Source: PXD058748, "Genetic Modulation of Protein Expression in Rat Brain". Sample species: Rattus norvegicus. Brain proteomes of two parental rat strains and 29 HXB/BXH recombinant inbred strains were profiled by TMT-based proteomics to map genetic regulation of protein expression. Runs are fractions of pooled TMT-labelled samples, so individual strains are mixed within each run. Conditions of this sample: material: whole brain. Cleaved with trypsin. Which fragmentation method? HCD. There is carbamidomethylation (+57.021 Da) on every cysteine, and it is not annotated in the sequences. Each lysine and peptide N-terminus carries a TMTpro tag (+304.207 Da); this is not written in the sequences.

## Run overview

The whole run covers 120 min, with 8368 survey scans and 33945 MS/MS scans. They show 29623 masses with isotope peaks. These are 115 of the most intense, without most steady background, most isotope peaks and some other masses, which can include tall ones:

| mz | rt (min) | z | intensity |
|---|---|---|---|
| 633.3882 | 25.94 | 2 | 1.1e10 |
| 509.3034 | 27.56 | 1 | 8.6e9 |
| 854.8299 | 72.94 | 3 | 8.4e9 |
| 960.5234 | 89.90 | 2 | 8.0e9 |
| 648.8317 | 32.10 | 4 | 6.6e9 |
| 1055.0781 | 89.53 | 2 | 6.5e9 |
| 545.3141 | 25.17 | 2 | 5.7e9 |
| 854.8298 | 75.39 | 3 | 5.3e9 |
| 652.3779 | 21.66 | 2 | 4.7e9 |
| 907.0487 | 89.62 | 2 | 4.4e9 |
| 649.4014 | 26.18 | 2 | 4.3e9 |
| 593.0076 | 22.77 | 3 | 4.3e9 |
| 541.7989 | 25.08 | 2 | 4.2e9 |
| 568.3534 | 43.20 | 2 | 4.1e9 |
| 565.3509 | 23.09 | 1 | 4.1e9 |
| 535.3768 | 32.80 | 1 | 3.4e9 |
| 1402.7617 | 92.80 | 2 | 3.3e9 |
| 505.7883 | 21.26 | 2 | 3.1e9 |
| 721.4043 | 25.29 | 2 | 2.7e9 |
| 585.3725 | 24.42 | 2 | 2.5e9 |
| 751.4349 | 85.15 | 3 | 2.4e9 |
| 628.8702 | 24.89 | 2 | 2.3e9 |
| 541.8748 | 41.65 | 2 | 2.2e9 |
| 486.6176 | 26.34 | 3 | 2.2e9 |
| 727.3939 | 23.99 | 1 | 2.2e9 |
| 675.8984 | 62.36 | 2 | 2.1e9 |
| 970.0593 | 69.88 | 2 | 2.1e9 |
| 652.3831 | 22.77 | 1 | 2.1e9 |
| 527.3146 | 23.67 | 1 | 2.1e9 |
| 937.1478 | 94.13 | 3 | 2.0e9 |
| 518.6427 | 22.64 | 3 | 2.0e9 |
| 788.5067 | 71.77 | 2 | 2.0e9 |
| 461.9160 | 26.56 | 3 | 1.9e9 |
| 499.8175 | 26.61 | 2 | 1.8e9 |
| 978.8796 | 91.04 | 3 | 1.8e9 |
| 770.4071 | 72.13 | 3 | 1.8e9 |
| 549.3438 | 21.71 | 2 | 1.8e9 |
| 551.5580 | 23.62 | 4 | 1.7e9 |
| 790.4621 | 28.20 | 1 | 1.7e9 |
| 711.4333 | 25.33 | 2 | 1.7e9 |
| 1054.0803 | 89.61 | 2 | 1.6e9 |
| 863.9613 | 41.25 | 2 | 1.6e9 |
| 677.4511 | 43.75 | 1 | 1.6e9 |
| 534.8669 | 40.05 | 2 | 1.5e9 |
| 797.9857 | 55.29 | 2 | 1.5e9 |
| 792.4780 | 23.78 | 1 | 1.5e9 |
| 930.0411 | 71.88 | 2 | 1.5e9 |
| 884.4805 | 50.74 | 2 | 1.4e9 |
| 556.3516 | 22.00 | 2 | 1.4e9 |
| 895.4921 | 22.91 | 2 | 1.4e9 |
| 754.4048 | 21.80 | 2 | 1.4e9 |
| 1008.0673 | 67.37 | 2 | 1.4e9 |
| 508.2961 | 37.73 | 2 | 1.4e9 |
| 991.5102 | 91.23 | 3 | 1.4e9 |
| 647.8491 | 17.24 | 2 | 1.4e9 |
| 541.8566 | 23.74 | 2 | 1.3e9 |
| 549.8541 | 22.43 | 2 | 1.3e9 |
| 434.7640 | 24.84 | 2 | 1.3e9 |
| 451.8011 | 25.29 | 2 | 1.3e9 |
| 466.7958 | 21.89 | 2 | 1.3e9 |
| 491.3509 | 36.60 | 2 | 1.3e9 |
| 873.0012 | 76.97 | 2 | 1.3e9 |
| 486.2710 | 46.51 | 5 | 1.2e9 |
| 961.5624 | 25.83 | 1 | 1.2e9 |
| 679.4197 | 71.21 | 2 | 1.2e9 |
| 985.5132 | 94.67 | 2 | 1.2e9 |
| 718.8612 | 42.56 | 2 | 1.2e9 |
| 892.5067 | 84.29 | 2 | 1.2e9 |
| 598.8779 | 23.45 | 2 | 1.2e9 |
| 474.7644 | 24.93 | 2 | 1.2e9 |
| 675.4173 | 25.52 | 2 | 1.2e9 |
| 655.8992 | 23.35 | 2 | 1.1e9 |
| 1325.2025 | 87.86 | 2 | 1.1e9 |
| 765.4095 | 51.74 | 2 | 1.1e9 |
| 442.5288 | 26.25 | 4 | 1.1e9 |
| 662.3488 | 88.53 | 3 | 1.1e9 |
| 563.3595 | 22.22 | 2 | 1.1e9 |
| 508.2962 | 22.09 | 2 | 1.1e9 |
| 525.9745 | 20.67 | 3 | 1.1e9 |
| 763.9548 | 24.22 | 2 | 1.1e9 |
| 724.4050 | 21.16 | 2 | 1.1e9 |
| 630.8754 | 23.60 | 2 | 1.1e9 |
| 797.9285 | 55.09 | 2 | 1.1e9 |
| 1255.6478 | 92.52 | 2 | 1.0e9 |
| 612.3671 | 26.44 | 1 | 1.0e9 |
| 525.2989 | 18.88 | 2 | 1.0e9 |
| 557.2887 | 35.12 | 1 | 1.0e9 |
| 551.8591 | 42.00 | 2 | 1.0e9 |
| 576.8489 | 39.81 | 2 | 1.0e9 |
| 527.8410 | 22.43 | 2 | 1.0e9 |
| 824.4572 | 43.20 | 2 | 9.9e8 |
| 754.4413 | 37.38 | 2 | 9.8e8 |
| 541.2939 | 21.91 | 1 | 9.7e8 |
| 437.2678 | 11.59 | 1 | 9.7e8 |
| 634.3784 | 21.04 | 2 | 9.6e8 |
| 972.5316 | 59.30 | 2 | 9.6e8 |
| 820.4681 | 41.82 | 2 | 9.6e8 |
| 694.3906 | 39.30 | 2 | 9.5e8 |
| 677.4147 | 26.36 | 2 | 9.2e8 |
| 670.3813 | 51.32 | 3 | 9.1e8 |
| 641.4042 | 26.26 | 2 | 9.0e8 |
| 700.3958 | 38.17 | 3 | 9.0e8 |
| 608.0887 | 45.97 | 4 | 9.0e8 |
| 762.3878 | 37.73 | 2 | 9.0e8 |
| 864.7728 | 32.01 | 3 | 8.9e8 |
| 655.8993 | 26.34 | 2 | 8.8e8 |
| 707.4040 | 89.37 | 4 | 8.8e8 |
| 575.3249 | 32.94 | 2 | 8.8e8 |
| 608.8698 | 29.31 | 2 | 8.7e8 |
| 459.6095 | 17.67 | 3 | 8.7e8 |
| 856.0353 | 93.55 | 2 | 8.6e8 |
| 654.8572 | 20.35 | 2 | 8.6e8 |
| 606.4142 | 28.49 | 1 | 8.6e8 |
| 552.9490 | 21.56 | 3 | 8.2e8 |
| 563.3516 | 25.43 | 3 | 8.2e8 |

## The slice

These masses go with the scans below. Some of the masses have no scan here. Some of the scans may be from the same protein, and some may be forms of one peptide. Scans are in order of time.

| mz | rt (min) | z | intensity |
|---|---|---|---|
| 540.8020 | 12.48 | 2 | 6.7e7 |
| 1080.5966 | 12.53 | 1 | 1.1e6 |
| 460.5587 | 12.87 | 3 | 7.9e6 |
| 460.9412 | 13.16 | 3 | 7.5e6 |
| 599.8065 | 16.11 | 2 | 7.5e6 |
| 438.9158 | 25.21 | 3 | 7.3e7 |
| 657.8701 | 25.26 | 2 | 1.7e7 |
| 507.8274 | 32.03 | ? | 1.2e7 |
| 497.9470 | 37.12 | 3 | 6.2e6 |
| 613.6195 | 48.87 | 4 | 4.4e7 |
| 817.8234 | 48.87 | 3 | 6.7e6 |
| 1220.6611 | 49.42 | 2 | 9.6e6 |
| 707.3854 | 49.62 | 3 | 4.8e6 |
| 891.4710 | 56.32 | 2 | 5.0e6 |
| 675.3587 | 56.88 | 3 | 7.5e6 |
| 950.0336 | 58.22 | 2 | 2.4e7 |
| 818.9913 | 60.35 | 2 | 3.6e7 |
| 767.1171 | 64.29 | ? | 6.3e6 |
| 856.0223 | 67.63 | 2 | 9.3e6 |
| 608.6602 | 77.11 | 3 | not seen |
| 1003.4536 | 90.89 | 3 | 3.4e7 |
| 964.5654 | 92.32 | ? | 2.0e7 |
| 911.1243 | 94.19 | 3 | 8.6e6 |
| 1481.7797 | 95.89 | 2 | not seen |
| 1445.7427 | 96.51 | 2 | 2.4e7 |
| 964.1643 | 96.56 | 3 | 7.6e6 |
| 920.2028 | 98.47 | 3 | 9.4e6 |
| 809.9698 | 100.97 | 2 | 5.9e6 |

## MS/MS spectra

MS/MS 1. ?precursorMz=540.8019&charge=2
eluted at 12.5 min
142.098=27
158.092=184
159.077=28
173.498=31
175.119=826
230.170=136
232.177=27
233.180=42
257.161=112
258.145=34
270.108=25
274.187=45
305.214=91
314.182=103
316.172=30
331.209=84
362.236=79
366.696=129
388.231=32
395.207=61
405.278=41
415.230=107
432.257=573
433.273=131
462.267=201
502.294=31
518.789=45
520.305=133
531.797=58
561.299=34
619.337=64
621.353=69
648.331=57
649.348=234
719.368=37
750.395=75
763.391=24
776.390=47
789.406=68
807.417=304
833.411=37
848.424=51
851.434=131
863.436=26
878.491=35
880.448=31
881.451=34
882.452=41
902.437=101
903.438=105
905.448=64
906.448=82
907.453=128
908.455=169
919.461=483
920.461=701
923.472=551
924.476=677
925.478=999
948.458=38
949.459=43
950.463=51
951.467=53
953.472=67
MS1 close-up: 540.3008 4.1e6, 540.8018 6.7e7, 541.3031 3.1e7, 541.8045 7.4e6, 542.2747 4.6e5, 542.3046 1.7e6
Explained peaks: 175.119 y1; 274.187 y2; 331.209 y3; 432.257 y4; 561.299 y5; 648.331 y6; 719.368 y7; 362.236 b1; 433.273 b2; 520.305 b3; 649.348 b4; 750.395 b5; 807.417 b6; 158.092 y1-NH3; 257.161 y2-NH3; 314.182 y3-NH3; 415.230 y4-NH3; 502.294 b3-H2O; 789.406 b6-H2O; 405.278 a2; 621.353 a4; 531.797 prec-H2O(2+); 258.145 int TGV; 305.214 intact tag
Proposed peptides:
1) GASETGVR, 0.99
From: G protein-regulated inducer of neurite outgrowth 1 (Gprin1, A0A8I6AJM0)

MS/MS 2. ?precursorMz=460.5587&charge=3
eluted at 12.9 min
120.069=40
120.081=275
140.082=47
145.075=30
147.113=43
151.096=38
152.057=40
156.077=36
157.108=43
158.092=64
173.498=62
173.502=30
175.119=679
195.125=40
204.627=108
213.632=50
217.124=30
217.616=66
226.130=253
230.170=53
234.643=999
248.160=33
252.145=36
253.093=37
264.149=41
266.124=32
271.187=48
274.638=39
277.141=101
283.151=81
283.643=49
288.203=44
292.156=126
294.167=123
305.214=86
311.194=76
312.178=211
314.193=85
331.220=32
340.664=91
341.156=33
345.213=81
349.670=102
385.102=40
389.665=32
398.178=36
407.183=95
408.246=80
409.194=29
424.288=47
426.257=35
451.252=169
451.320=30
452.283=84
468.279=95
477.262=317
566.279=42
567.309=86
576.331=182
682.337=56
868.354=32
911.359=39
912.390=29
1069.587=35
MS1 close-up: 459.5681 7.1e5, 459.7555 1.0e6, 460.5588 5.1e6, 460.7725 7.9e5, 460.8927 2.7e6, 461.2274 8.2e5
Explained peaks: 175.119 y1; 331.220 y2; 468.279 y3; 234.643 y3(2+); 292.156 y4(2+); 349.670 y5(2+); 407.183 y6(2+); 452.283 b1; 567.309 b2; 682.337 b3; 912.390 b5; 157.108 y1-H2O; 158.092 y1-NH3; 314.193 y2-NH3; 451.252 y3-NH3; 226.130 y3-NH3(2+); 566.279 y4-NH3; 283.151 y4-H2O(2+); 283.643 y4-NH3(2+); 340.664 y5-H2O(2+); 341.156 y5-NH3(2+); 398.178 y6-H2O(2+); 911.359 y7-NH3; 424.288 a1; 253.093 int DH; 294.167 int HR; 409.194 int DHR; 120.081 immonium F; 305.214 intact tag
Proposed peptides:
1) FDDDDHRR, 0.99
From: Lupus La protein homolog (Ssb, P38656)

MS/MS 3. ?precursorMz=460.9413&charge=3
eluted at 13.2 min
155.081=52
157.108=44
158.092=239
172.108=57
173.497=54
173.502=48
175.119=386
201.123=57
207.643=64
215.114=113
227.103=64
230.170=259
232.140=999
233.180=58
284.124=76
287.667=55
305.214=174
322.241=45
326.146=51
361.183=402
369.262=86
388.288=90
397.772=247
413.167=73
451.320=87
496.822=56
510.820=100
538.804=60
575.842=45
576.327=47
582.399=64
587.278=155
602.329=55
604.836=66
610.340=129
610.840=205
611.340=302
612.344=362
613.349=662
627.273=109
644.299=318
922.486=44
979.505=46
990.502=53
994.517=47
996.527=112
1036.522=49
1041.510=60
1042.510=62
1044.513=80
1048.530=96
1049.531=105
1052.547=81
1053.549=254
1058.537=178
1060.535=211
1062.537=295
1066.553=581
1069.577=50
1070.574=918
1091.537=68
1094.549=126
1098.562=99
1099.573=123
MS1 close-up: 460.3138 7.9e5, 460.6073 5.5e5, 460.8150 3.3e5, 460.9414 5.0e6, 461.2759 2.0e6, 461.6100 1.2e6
Explained peaks: 175.119 y1; 232.140 y2; 361.183 y3; 587.278 y5; 644.299 y6; 369.262 b1(2+); 397.772 b2(2+); 510.820 b4(2+); 157.108 y1-H2O; 158.092 y1-NH3; 215.114 y2-NH3; 627.273 y6-NH3; 284.124 int GPE; 413.167 int GPEE; 305.214 intact tag
Proposed peptides:
1) KGPEEGR, 0.80
From: Diacylglycerol kinase zeta (Dgkz, O08560), if the peptide is right

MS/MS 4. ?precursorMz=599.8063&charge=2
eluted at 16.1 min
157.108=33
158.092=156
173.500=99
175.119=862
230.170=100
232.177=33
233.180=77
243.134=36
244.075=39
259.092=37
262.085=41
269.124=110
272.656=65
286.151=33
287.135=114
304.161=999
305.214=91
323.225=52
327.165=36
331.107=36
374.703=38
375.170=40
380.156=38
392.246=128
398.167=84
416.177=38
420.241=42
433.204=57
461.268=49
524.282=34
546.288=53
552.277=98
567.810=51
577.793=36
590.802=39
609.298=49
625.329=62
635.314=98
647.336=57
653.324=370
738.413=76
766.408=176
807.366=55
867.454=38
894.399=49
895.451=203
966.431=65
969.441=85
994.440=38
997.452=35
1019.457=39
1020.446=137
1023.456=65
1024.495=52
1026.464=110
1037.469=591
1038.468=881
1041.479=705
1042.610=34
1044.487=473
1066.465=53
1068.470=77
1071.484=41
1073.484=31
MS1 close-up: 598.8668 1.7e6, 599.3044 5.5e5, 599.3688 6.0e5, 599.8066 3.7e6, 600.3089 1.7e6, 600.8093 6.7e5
Explained peaks: 175.119 y1; 304.161 y2; 433.204 y3; 546.288 y4; 647.336 y5; 807.366 y6; 392.246 b1; 552.277 b2; 653.324 b3; 766.408 b4; 895.451 b5; 1024.495 b6; 157.108 y1-H2O; 158.092 y1-NH3; 286.151 y2-H2O; 287.135 y2-NH3; 416.177 y3-NH3; 635.314 b3-H2O; 524.282 a2; 625.329 a3; 738.413 a4; 867.454 a5; 590.802 prec-H2O(2+); 243.134 int LE; 244.075 int CT-H2O; 259.092 int EE; 262.085 int CT; 375.170 int CTL; 305.214 intact tag
Proposed peptides:
1) SCTLEER, 0.99
From: Phosphomannomutase (Pmm1, A6HT35)

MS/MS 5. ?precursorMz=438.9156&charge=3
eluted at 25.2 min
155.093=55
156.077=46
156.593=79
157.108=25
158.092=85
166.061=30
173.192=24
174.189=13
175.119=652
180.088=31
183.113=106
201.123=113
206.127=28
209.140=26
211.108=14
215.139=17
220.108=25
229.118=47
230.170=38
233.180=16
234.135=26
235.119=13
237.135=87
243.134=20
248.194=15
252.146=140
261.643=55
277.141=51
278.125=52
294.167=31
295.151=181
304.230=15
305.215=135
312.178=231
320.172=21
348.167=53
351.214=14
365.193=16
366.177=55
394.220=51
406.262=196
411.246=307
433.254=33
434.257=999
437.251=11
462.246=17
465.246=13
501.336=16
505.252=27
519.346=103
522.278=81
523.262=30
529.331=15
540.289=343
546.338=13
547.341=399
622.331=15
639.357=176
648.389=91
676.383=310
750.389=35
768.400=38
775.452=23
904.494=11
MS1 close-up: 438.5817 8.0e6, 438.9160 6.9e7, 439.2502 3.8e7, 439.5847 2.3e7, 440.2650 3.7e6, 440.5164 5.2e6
Explained peaks: 175.119 y1; 312.178 y2; 156.593 y2(2+); 411.246 y3; 206.127 y3(2+); 540.289 y4; 639.357 y5; 768.400 y6; 434.257 b1; 547.341 b2; 676.383 b3; 775.452 b4; 904.494 b5; 157.108 y1-H2O; 158.092 y1-NH3; 294.167 y2-H2O; 295.151 y2-NH3; 394.220 y3-NH3; 522.278 y4-H2O; 523.262 y4-NH3; 261.643 y4-H2O(2+); 622.331 y5-NH3; 750.389 y6-H2O; 529.331 b2-H2O; 406.262 a1; 519.346 a2; 648.389 a3; 201.123 int EV-CO; 209.140 int VH-CO; 211.108 int EV-H2O; 215.139 int LE-CO; 229.118 int EV; 237.135 int VH; 243.134 int LE; 348.167 int EVH-H2O; 366.177 int EVH; 465.246 int VEVH; 305.215 intact tag
Proposed peptides:
1) ELEVEVHR, 0.99
From: PNMA family member 8B (Pnma8b, D3ZQN3)

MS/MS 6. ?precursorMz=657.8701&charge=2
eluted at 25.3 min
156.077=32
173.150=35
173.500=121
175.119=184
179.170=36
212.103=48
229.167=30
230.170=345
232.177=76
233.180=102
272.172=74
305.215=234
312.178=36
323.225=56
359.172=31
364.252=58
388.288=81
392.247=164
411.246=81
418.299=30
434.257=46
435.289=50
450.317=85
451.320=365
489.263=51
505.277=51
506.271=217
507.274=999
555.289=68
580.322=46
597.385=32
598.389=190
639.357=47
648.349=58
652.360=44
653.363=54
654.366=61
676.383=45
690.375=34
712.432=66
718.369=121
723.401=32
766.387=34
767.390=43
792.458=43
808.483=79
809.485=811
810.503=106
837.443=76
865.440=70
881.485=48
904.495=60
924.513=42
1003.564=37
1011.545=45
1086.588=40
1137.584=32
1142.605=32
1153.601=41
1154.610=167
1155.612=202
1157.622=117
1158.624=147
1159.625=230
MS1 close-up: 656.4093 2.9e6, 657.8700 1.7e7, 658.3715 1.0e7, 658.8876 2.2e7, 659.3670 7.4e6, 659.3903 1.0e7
Same neutral mass as scan 5, in a different charge state and at about the same time. The peaks in common include that scan's b1, b3, b5, y1, y2, y3 and y5.
Explained peaks: 175.119 y1; 312.178 y2; 411.246 y3; 639.357 y5; 881.485 y7; 434.257 b1; 676.383 b3; 904.495 b5; 1003.564 b6; 305.215 intact tag
Proposed peptides:
1) ELEVEVHR, 0.90
From: PNMA family member 8B (Pnma8b, D3ZQN3)

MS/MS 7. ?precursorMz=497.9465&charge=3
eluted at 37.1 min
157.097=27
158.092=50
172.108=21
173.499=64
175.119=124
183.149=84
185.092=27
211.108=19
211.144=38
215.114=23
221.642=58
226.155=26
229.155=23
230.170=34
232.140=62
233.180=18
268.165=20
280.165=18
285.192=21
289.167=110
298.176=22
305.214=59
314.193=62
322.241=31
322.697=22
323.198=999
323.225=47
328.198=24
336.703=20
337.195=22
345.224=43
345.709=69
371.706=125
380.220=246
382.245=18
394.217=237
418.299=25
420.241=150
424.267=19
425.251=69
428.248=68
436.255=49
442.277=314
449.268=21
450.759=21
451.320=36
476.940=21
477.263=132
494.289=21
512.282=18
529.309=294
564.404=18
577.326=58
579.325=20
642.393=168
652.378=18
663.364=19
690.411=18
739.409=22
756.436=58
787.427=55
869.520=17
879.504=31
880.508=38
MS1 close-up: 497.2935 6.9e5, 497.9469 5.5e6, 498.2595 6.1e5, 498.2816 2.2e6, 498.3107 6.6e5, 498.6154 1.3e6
Explained peaks: 175.119 y1; 232.140 y2; 345.224 y3; 442.277 y4; 221.642 y4(2+); 529.309 y5; 642.393 y6; 756.436 y7; 869.520 y8; 158.092 y1-NH3; 215.114 y2-NH3; 328.198 y3-NH3; 424.267 y4-H2O; 425.251 y4-NH3; 512.282 y5-NH3; 739.409 y7-NH3; 268.165 int PIG; 280.165 int ISP-H2O; 298.176 int ISP; 428.248 int LNIS; 305.214 intact tag
Proposed peptides:
1) NGM[Oxidation]LNISPIGR, 0.99
From: Phosphomannomutase (Pmm1, A6HT35)

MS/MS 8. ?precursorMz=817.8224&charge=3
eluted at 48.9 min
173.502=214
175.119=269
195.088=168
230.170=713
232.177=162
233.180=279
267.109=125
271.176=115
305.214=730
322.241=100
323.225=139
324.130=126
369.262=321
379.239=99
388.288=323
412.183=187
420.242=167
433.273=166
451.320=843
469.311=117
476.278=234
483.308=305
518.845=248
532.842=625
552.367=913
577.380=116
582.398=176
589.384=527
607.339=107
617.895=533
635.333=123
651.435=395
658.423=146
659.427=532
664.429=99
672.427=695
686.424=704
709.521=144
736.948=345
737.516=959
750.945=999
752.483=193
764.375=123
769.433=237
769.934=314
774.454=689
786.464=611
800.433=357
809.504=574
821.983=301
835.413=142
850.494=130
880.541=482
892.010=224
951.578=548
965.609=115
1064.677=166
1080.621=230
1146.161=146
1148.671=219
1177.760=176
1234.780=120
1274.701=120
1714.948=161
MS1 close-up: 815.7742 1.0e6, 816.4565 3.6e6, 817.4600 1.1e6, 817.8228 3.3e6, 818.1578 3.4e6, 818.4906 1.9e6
Explained peaks: 451.320 y1; 552.367 y2; 651.435 y3; 752.483 y4; 809.504 y5; 880.541 y6; 951.578 y7; 1080.621 y8; 1274.701 y10; 1714.948 y14; 737.516 b1; 369.262 b1(2+); 965.609 b3; 483.308 b3(2+); 1064.677 b4; 532.842 b4(2+); 1177.760 b5; 589.384 b5(2+); 1234.780 b6; 617.895 b6(2+); 686.424 b7(2+); 750.945 b8(2+); 786.464 b9(2+); 821.983 b10(2+); 850.494 b11(2+); 892.010 b12-H2O(2+); 709.521 a1; 195.088 int GH; 267.109 int HE; 324.130 int GHE; 635.333 int PMVLGH; 305.214 intact tag
Proposed peptides:
1) KPMVLGHEAAGTVTK, 0.99
From: Sorbitol dehydrogenase (Sord, P27867)

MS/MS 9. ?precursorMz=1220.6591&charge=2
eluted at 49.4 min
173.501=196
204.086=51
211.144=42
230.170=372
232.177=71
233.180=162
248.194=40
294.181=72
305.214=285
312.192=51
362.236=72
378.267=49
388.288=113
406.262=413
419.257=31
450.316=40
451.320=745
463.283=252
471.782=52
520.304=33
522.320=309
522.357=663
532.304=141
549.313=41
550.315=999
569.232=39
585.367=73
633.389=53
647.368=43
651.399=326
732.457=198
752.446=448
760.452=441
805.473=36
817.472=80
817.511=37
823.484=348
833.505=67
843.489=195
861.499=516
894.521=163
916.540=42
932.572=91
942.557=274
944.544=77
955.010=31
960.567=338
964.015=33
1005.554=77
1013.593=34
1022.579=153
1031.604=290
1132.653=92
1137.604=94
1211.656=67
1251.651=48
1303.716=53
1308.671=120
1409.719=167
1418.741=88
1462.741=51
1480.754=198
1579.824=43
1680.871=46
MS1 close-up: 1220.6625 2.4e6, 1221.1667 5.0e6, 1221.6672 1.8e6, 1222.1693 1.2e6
Explained peaks: 451.320 y1; 522.357 y2; 651.399 y3; 752.446 y4; 823.484 y5; 894.521 y6; 1022.579 y7; 1137.604 y8; 1251.651 y9; 1308.671 y10; 1409.719 y11; 1480.754 y12; 1579.824 y13; 1680.871 y14; 406.262 b1; 463.283 b2; 550.315 b3; 647.368 b4; 760.452 b5; 861.499 b6; 960.567 b7; 1031.604 b8; 1132.653 b9; 1303.716 b11; 1418.741 b12; 633.389 y3-H2O; 805.473 y5-H2O; 1005.554 y7-NH3; 1462.741 y12-H2O; 532.304 b3-H2O; 843.489 b6-H2O; 942.557 b7-H2O; 1013.593 b8-H2O; 378.267 a1; 522.320 a3; 732.457 a5; 833.505 a6; 932.572 a7; 1211.656 prec-H2O(2+); 211.144 int PL; 294.181 int PLT-H2O; 312.192 int PLT; 305.214 intact tag
Proposed peptides:
1) TGSPLTVATGNDQAATEAK, 0.99
From: SH3-containing GRB2-like protein 3-interacting protein 1 (Sgip1, P0DJJ3)

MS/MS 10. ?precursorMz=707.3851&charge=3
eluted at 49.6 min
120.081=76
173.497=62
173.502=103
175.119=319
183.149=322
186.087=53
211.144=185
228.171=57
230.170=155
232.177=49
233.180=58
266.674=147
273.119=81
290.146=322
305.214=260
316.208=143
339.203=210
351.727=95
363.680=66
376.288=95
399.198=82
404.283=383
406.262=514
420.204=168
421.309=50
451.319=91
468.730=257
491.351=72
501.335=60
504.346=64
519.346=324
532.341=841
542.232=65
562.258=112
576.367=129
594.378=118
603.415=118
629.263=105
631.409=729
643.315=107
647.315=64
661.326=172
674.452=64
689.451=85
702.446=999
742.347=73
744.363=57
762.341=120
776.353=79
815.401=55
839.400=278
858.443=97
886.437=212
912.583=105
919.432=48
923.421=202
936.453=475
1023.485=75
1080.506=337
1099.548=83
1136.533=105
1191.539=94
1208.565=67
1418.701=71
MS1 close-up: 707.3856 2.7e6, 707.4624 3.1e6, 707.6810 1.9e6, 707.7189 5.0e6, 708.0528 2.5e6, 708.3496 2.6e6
Explained peaks: 175.119 y1; 290.146 y2; 542.232 y4; 629.263 y5; 742.347 y6; 839.400 y7; 420.204 y7(2+); 936.453 y8; 468.730 y8(2+); 1023.485 y9; 1080.506 y10; 1208.565 y11; 661.326 y12(2+); 1418.701 y13; 404.283 b1; 532.341 b2; 631.409 b3; 702.446 b4; 912.583 b6; 273.119 y2-NH3; 919.432 y8-NH3; 1191.539 y11-NH3; 376.288 a1; 504.346 a2; 603.415 a3; 674.452 a4; 183.149 int PL-CO; 186.087 int QG; 211.144 int PL; 339.203 int PLQ; 647.315 int PPLSHD; 305.214 intact tag
Proposed peptides:
1) VQVAPLQGSPPLSHDDR, 0.99
From: Tight junction protein 2 (Tjp2, A0ABK0LFN1)

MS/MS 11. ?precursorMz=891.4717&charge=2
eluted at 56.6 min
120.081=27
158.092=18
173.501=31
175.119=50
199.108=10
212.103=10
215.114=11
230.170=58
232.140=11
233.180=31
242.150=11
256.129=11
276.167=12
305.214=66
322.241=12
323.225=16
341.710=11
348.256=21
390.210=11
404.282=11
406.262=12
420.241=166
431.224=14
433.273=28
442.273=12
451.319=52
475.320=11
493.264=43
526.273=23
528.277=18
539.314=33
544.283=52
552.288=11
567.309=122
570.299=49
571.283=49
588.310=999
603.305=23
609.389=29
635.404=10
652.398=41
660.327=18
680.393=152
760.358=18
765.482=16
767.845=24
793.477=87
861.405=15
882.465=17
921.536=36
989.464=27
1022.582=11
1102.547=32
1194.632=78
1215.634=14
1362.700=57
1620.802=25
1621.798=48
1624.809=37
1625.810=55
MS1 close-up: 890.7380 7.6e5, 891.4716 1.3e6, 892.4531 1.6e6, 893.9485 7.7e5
Explained peaks: 175.119 y1; 232.140 y2; 390.210 y4; 588.310 y6; 760.358 y8; 861.405 y9; 989.464 y10; 1102.547 y11; 1215.634 y12; 1362.700 y13; 420.241 b1; 567.309 b2; 680.393 b3; 793.477 b4; 921.536 b5; 1022.582 b6; 1194.632 b8; 158.092 y1-NH3; 215.114 y2-NH3; 570.299 y6-H2O; 571.283 y6-NH3; 539.314 a2; 652.398 a3; 765.482 a4; 882.465 prec-H2O(2+); 199.108 int PT; 242.150 int IQ; 256.129 int PTG; 120.081 immonium F; 305.214 intact tag
Proposed peptides:
1) DFIIQTGDPTGTGR, 0.99
From: Peptidyl-prolyl cis-trans isomerase (Ppil4, D4AEG3)

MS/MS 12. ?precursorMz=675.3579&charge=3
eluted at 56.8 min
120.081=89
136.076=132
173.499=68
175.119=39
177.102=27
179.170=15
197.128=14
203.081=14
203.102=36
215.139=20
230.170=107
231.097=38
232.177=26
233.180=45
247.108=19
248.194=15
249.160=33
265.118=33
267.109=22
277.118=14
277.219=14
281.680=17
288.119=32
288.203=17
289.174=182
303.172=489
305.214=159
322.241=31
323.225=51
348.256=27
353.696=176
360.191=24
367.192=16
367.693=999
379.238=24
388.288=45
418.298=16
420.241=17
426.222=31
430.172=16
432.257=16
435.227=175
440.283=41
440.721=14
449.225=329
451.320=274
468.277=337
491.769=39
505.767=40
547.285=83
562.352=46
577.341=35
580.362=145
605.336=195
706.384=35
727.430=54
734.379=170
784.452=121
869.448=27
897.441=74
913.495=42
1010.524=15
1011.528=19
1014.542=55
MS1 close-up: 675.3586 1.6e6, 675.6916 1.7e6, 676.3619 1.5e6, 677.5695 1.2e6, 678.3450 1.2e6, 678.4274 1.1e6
Explained peaks: 451.320 y1; 580.362 y2; 727.430 y3; 784.452 y4; 913.495 y5; 1014.542 y6; 468.277 b1; 605.336 b2; 303.172 b2(2+); 734.379 b3; 367.693 b3(2+); 897.441 b4; 449.225 b4(2+); 1010.524 b5; 505.767 b5(2+); 562.352 y2-H2O; 281.680 y2-H2O(2+); 547.285 b6-H2O(2+); 440.283 a1; 577.341 a2; 706.384 a3; 869.448 a4; 197.128 int IT-H2O; 203.102 int TE-CO; 215.139 int IT; 231.097 int TE; 267.109 int HE; 277.118 int FE; 288.119 int TEG; 430.172 int HEY; 120.081 immonium F; 136.076 immonium Y; 305.214 intact tag
Proposed peptides:
1) YHEYITEGFEK, 0.99
From: Prostaglandin reductase 1 (Ptgr1, P97584)

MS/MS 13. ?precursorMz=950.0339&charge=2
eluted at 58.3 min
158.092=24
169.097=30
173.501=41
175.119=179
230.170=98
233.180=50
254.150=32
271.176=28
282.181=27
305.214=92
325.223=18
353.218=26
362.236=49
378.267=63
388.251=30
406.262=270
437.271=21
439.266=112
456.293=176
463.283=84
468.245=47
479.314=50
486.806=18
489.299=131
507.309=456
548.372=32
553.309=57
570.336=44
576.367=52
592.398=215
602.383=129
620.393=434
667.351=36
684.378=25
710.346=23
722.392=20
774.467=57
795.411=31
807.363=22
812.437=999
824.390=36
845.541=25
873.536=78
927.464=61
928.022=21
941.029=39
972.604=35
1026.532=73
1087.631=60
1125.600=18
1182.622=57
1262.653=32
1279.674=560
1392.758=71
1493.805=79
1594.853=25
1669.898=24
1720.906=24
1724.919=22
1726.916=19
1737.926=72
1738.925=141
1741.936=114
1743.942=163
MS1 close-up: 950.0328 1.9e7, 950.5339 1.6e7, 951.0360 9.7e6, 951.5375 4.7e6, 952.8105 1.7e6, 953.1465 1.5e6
Explained peaks: 175.119 y1; 456.293 y4; 570.336 y5; 684.378 y6; 812.437 y8; 927.464 y9; 1026.532 y10; 1125.600 y11; 1182.622 y12; 1279.674 y13; 1392.758 y14; 1493.805 y15; 406.262 b1; 507.309 b2; 620.393 b3; 774.467 b5; 873.536 b6; 972.604 b7; 1087.631 b8; 158.092 y1-NH3; 271.176 y2-NH3; 439.266 y4-NH3; 553.309 y5-NH3; 667.351 y6-NH3; 795.411 y8-NH3; 1262.653 y13-NH3; 489.299 b2-H2O; 602.383 b3-H2O; 378.267 a1; 479.314 a2; 592.398 a3; 845.541 a6; 941.029 prec-H2O(2+); 169.097 int PA; 254.150 int PGV; 282.181 int PAI; 353.218 int PGVV; 468.245 int PGVVD; 305.214 intact tag
Proposed peptides:
1) TTLPGVVDGANNPAIR, 0.99
From: Acid sphingomyelinase-like phosphodiesterase (Smpdl3b, Q4V7D9)

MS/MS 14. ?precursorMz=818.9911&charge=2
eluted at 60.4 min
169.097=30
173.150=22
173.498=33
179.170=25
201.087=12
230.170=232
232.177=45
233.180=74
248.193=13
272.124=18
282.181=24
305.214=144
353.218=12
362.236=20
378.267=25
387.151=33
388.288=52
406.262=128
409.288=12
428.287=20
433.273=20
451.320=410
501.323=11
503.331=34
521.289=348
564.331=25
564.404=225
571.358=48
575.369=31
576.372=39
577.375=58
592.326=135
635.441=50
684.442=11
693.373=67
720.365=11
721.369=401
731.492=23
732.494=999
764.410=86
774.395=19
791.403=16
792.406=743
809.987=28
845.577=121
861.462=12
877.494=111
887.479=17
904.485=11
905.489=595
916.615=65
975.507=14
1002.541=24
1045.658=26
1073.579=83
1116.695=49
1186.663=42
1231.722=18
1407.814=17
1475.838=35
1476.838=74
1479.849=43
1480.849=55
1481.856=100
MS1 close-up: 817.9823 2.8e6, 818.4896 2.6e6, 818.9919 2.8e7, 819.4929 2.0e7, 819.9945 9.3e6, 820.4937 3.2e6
Explained peaks: 451.320 y1; 564.404 y2; 635.441 y3; 732.494 y4; 845.577 y5; 916.615 y6; 1045.658 y7; 1116.695 y8; 1231.722 y9; 406.262 b1; 521.289 b2; 592.326 b3; 721.369 b4; 792.406 b5; 905.489 b6; 1002.541 b7; 1073.579 b8; 1186.663 b9; 774.395 b5-H2O; 887.479 b6-H2O; 378.267 a1; 564.331 a3; 693.373 a4; 764.410 a5; 877.494 a6; 809.987 prec-H2O(2+); 169.097 int PA; 201.087 int AE; 272.124 int AEA; 282.181 int ALP; 353.218 int ALPA; 387.151 int DAEA; 305.214 intact tag
Proposed peptides:
1) TDAEALPALK, 0.99
From: Bifunctional 3'-phosphoadenosine 5'-phosphosulfate synthase 1 (Papss1, A0A0G2K0L0)

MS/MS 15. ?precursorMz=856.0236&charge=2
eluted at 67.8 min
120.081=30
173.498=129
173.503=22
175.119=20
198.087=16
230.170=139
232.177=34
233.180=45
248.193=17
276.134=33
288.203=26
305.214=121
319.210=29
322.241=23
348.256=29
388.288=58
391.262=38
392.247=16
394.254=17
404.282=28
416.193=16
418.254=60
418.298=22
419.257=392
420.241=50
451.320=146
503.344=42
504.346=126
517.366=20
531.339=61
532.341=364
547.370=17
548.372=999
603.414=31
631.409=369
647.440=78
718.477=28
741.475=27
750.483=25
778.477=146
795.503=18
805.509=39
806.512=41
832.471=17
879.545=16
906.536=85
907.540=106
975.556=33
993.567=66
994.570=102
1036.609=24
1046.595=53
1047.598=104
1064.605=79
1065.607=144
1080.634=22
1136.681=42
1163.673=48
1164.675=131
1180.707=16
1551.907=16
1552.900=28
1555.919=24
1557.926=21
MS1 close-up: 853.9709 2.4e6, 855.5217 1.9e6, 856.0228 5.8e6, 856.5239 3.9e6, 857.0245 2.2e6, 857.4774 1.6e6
Explained peaks: 451.320 y1; 548.372 y2; 647.440 y3; 718.477 y4; 805.509 y5; 1080.634 y7; 419.257 b1; 532.341 b2; 631.409 b3; 778.477 b4; 906.536 b5; 993.567 b6; 1064.605 b7; 1163.673 b8; 394.254 y5-H2O(2+); 975.556 b6-H2O; 1046.595 b7-H2O; 391.262 a1; 504.346 a2; 603.414 a3; 750.483 a4; 1036.609 a7; 276.134 int FQ; 120.081 immonium F; 305.214 intact tag
Proposed peptides:
1) NIVFQSAVPK, 0.99
From: Golgi associated, gamma adaptin ear containing, ARF binding protein 1 (Gga1, A0A8I6GLY6)

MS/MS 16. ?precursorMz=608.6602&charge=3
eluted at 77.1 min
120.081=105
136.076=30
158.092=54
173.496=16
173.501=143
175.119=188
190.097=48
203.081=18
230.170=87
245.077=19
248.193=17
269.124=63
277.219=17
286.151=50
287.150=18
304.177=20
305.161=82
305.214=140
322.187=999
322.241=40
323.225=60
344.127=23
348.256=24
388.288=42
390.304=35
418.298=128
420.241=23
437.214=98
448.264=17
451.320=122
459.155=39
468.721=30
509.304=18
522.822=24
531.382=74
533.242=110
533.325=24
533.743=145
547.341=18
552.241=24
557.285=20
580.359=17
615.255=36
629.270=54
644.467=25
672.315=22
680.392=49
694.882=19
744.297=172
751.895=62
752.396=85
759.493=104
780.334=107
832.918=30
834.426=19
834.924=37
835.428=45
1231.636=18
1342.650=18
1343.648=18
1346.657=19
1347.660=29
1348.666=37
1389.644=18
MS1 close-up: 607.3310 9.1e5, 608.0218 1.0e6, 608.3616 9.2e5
Explained peaks: 175.119 y1; 322.187 y2; 437.214 y3; 552.241 y4; 780.334 y6; 468.721 y7(2+); 533.242 y8(2+); 418.298 b1; 531.382 b2; 644.467 b3; 759.493 b4; 522.822 b6(2+); 751.895 b10(2+); 158.092 y1-NH3; 304.177 y2-H2O; 305.161 y2-NH3; 1389.644 y11-NH3; 390.304 a1; 245.077 int DE; 286.151 int ER; 344.127 int PMD; 459.155 int PMDD; 120.081 immonium F; 305.214 intact tag; 533.743 y8(2+) 13C; 752.396 b10(2+) 13C
Proposed peptides:
1) LLLDERPMDDFR, 0.99
From: PNMA family member 8B (Pnma8b, D3ZQN3)

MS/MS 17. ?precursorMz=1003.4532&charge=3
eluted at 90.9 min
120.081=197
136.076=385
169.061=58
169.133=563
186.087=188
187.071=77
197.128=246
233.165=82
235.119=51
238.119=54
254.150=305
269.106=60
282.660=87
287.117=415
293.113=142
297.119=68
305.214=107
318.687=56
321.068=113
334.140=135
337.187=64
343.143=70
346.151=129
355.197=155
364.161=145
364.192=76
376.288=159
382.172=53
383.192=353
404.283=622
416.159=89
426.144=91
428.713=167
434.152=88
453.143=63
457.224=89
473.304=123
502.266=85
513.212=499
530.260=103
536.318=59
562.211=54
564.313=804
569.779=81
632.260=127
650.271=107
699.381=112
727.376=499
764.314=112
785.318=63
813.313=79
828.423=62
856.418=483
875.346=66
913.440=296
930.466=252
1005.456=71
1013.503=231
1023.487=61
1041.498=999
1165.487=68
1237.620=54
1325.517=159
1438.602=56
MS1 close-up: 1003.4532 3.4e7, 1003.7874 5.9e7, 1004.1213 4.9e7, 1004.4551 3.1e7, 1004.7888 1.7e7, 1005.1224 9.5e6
Explained peaks: 287.117 y2; 416.159 y3; 513.212 y4; 650.271 y5; 764.314 y6; 1005.456 y8; 1165.487 y9; 1325.517 y10; 1438.602 y11; 404.283 b1; 564.313 b2; 727.376 b3; 856.418 b4; 913.440 b5; 1041.498 b6; 1237.620 b8; 269.106 y2-H2O; 632.260 y5-H2O; 875.346 y7-NH3; 1023.487 b6-H2O; 376.288 a1; 536.318 a2; 699.381 a3; 828.423 a4; 1013.503 a6; 169.061 int EG-H2O; 169.133 int PV-CO; 186.087 int GQ; 187.071 int EG; 197.128 int PV; 235.119 int HP; 254.150 int PVG; 293.113 int YE; 321.068 int CC; 334.140 int GEF; 346.151 int HPE-H2O; 364.161 int HPE; 383.192 int PVGE; 434.152 int ICC; 453.143 int CYE; 530.260 int PVGEF; 562.211 int CCLQ; 120.081 immonium F; 136.076 immonium Y; 305.214 intact tag
Proposed peptides:
1) VCYEGQPVGEFICCLQNHPEHM, 0.99
From: Glycerol-3-phosphate dehydrogenase [NAD(+)], cytoplasmic (Gpd1, O35077)

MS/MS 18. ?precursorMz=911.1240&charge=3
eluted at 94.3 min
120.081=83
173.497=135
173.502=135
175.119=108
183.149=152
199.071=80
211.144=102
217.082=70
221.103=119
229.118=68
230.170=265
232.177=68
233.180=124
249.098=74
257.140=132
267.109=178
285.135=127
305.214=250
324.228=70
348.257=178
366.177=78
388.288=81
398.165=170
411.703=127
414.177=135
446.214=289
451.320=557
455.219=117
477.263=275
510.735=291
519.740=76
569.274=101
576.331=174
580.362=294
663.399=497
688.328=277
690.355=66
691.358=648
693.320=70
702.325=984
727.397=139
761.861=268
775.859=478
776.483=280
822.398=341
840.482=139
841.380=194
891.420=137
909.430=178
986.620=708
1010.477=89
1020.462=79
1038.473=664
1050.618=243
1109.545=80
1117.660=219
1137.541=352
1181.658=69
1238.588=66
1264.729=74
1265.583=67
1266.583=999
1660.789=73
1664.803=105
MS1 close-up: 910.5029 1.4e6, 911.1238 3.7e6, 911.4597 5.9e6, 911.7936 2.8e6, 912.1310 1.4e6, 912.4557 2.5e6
Explained peaks: 451.320 y1; 580.362 y2; 727.397 y3; 840.482 y4; 1050.618 y6; 1181.658 y7; 477.263 b2; 576.331 b3; 691.358 b4; 822.398 b5; 909.430 b6; 1038.473 b7; 1137.541 b8; 1266.583 b9; 702.325 b10(2+); 775.859 b11(2+); 841.380 b12(2+); 663.399 y3-CH4SO; 776.483 y4-CH4SO; 986.620 y6-CH4SO; 1117.660 y7-CH4SO; 1264.729 y8-CH4SO; 891.420 b6-H2O; 1020.462 b7-H2O; 693.320 b10-H2O(2+); 1010.477 a7; 1109.545 a8; 1238.588 a9; 183.149 int PI-CO; 199.071 int SE-H2O; 211.144 int PI; 217.082 int SE; 229.118 int EV; 249.098 int EH-H2O; 257.140 int HF-CO; 267.109 int EH; 285.135 int HF; 324.228 int PIL; 366.177 int VEH; 414.177 int EHF; 120.081 immonium F; 305.214 intact tag
Proposed peptides:
1) GDVDMSEVEHFMPILM[Oxidation]EK, 0.99
From: AP-1 complex subunit mu-1 (Ap1m1, Q32Q06)

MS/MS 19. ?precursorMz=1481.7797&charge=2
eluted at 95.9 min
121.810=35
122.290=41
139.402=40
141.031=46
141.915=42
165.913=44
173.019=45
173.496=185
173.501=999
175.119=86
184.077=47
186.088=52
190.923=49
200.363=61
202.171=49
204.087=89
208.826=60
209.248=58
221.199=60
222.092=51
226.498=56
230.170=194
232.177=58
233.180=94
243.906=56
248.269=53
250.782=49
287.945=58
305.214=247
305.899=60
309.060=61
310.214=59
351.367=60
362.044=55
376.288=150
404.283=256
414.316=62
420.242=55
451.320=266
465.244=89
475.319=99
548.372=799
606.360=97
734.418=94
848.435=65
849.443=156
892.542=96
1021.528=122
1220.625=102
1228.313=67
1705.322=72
Explained peaks: 451.320 y1; 548.372 y2; 892.542 y6; 404.283 b1; 475.319 b2; 606.360 b3; 734.418 b4; 849.443 b5; 1021.528 b7; 1220.625 b9; 376.288 a1; 305.214 intact tag
Proposed peptides:
1) VAMQDATAQM[Oxidation]AMLQFISSGLPK, 0.45
2) VAMQDATAQMAM[Oxidation]LQFISSGLPK, 0.40
From: Aconitate hydratase, mitochondrial (Aco2, Q9ER34)

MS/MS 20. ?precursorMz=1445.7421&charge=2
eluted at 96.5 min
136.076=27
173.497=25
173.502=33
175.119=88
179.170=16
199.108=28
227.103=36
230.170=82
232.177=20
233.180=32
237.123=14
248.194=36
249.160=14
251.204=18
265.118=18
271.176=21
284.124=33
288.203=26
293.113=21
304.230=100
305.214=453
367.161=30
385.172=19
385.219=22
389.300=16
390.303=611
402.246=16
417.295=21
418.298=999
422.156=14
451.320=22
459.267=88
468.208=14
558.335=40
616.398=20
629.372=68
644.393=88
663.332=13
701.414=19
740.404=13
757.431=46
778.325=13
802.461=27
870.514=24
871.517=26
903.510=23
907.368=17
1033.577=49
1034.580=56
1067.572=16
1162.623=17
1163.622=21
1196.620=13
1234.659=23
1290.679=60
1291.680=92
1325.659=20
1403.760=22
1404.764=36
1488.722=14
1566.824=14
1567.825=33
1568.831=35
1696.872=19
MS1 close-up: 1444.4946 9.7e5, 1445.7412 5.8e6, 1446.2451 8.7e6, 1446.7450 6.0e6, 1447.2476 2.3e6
Explained peaks: 175.119 y1; 288.203 y2; 402.246 y3; 459.267 y4; 558.335 y5; 629.372 y6; 757.431 y7; 870.514 y8; 1033.577 y9; 1162.623 y10; 1290.679 y12; 1403.760 y13; 1566.824 y14; 418.298 b1; 644.393 b3; 701.414 b4; 802.461 b5; 903.510 b6; 271.176 y2-NH3; 385.219 y3-NH3; 740.404 y7-NH3; 390.303 a1; 616.398 a3; 199.108 int PE-CO; 227.103 int PE; 237.123 int TY-CO; 265.118 int TY; 284.124 int PEG; 293.113 int YE; 385.172 int PEGT; 422.156 int YEE; 136.076 immonium Y; 305.214 intact tag; 871.517 y8 13C; 1034.580 y9 13C; 1163.622 y10 13C; 1291.680 y12 13C; 1404.764 y13 13C
Proposed peptides:
1) LPEGTTYEEYLGAEYLQAVGNIR, 0.99
From: Serotransferrin (Tf, P12346)

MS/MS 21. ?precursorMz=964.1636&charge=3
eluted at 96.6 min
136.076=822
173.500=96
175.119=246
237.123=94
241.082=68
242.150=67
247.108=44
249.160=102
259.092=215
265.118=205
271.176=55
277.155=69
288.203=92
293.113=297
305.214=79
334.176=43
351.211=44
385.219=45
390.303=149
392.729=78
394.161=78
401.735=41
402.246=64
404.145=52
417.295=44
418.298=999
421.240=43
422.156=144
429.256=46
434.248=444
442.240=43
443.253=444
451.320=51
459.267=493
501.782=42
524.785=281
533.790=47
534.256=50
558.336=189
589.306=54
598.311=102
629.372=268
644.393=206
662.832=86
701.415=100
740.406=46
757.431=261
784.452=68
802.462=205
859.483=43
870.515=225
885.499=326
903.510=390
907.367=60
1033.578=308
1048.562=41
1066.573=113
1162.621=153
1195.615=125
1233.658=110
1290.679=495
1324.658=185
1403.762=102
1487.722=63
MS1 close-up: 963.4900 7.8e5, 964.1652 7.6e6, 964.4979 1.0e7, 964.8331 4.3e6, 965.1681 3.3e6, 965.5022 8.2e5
The same neutral mass as scan 20, at another charge and at about the same time. The peaks in common include scan 20's y5, y6, y7, y8, y9, y10, y12 and y13.
Explained peaks: 175.119 y1; 288.203 y2; 402.246 y3; 459.267 y4; 558.336 y5; 629.372 y6; 757.431 y7; 870.515 y8; 1033.578 y9; 1162.621 y10; 1233.658 y11; 1290.679 y12; 1403.762 y13; 418.298 b1; 644.393 b3; 701.415 b4; 802.462 b5; 903.510 b6; 1066.573 b7; 1195.615 b8; 1324.658 b9; 1487.722 b10; 271.176 y2-NH3; 385.219 y3-NH3; 442.240 y4-NH3; 740.406 y7-NH3; 784.452 b5-H2O; 885.499 b6-H2O; 1048.562 b7-H2O; 390.303 a1; 237.123 int TY-CO; 241.082 int EE-H2O; 242.150 int LQ; 247.108 int TY-H2O; 249.160 int YL-CO; 259.092 int EE; 265.118 int TY; 277.155 int YL; 293.113 int YE; 334.176 int YLG; 394.161 int TYE; 404.145 int YEE-H2O; 422.156 int YEE; 534.256 int EYLQ; 136.076 immonium Y; 305.214 intact tag
Proposed peptides:
1) LPEGTTYEEYLGAEYLQAVGNIR, 0.99
From: Serotransferrin (Tf, P12346)

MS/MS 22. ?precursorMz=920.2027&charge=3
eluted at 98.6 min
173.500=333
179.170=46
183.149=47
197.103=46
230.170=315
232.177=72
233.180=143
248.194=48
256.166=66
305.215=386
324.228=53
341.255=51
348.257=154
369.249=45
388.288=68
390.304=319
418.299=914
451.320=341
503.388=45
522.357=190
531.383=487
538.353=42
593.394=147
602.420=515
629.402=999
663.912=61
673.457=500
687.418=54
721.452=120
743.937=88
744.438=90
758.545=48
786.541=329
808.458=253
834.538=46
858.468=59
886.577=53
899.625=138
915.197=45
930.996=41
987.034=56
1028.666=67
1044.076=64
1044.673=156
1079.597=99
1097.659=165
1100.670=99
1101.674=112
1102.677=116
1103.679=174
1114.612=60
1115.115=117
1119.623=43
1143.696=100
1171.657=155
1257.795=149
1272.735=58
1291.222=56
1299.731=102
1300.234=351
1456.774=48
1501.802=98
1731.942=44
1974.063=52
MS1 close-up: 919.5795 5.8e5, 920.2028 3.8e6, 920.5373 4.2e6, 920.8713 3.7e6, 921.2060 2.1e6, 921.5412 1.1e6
Explained peaks: 451.320 y1; 522.357 y2; 593.394 y3; 721.452 y4; 834.538 y5; 1044.673 y7; 1257.795 y9; 629.402 y9(2+); 418.299 b1; 531.383 b2; 602.420 b3; 673.457 b4; 786.541 b5; 899.625 b6; 1028.666 b7; 1143.696 b8; 1272.735 b9; 390.304 a1; 503.388 a2; 758.545 a5; 256.166 int LAA; 324.228 int PLL; 369.249 int LAAL; 305.215 intact tag
Proposed peptides:
1) LLAALLEDEGGNGRPLLQAAK with an M+1 precursor, 0.90

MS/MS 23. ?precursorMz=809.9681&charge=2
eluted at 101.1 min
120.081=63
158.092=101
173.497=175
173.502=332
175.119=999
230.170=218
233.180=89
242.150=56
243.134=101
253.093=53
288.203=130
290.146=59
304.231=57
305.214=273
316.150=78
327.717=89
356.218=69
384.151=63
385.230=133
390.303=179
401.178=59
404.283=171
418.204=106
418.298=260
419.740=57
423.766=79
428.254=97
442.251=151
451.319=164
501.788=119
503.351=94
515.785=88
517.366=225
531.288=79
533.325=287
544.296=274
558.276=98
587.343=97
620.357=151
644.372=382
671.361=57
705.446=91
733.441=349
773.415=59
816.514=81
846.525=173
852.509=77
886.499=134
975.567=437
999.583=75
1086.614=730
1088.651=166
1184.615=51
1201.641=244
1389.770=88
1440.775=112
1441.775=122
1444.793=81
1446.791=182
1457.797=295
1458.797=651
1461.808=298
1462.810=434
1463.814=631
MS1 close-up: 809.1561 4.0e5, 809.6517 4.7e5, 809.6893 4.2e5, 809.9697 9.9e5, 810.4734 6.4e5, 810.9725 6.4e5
Explained peaks: 175.119 y1; 290.146 y2; 418.204 y3; 531.288 y4; 644.372 y5; 773.415 y6; 886.499 y7; 999.583 y8; 1086.614 y9; 1201.641 y10; 418.298 b1; 533.325 b2; 620.357 b3; 733.441 b4; 846.525 b5; 975.567 b6; 1088.651 b7; 158.092 y1-NH3; 401.178 y3-NH3; 1184.615 y10-NH3; 390.303 a1; 705.446 a4; 242.150 int LQ; 243.134 int LE; 316.150 int DSL; 356.218 int LLE; 305.214 intact tag
Proposed peptides:
1) IDSLLELLQDR, 0.99
From: Coiled-coil domain-containing protein 141 (Ccdc141, D3ZEY0)

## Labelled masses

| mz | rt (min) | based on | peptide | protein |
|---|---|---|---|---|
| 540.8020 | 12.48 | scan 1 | GASETGVR | Gprin1 |
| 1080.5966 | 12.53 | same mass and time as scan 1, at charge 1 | GASETGVR | Gprin1 |
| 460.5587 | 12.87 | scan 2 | FDDDDHRR | Ssb |
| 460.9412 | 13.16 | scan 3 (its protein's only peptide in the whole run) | KGPEEGR (uncertain) | Dgkz, if the peptide is right (rests on one peptide) |
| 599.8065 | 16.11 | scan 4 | SCTLEER | Pmm1 |
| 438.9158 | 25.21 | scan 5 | ELEVEVHR | Pnma8b |
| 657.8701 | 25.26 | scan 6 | ELEVEVHR | Pnma8b |
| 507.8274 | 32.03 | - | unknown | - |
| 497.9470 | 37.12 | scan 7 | NGM[Oxidation]LNISPIGR | Pmm1 |
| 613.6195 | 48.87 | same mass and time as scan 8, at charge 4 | KPMVLGHEAAGTVTK | Sord |
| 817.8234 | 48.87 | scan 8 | KPMVLGHEAAGTVTK | Sord |
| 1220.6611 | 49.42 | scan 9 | TGSPLTVATGNDQAATEAK | Sgip1 |
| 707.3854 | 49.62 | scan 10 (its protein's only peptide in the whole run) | VQVAPLQGSPPLSHDDR | Tjp2 (rests on one peptide) |
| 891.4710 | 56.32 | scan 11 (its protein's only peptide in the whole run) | DFIIQTGDPTGTGR | Ppil4 (rests on one peptide) |
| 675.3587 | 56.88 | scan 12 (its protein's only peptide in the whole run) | YHEYITEGFEK | Ptgr1 (rests on one peptide) |
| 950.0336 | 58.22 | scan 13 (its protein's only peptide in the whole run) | TTLPGVVDGANNPAIR | Smpdl3b (rests on one peptide) |
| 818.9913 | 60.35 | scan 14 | TDAEALPALK | Papss1 |
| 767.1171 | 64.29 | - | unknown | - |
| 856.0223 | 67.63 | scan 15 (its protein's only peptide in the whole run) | NIVFQSAVPK | Gga1 (rests on one peptide) |
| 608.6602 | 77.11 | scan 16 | LLLDERPMDDFR | Pnma8b |
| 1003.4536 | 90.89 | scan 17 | VCYEGQPVGEFICCLQNHPEHM | Gpd1 |
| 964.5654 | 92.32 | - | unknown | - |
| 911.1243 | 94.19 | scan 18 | GDVDMSEVEHFMPILM[Oxidation]EK | Ap1m1 |
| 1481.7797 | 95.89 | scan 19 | VAMQDATAQM[Oxidation]AMLQFISSGLPK (site uncertain) | Aco2 |
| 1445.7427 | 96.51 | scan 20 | LPEGTTYEEYLGAEYLQAVGNIR | Tf |
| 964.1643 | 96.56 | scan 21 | LPEGTTYEEYLGAEYLQAVGNIR | Tf |
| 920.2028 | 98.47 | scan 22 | LLAALLEDEGGNGRPLLQAAK with an M+1 precursor | - |
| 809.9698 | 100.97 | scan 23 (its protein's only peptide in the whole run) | IDSLLELLQDR | Ccdc141 (rests on one peptide) |

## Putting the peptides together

- Scans 4 and 7: 2 peptides of Phosphomannomutase (Pmm1, A6HT35). These scans cover residues 133-150 of its 262 residues.
- Scans 5, 6 and 16: 2 peptides of PNMA family member 8B (Pnma8b, D3ZQN3). These scans cover residues 12-19 and 109-120 of its 667 residues.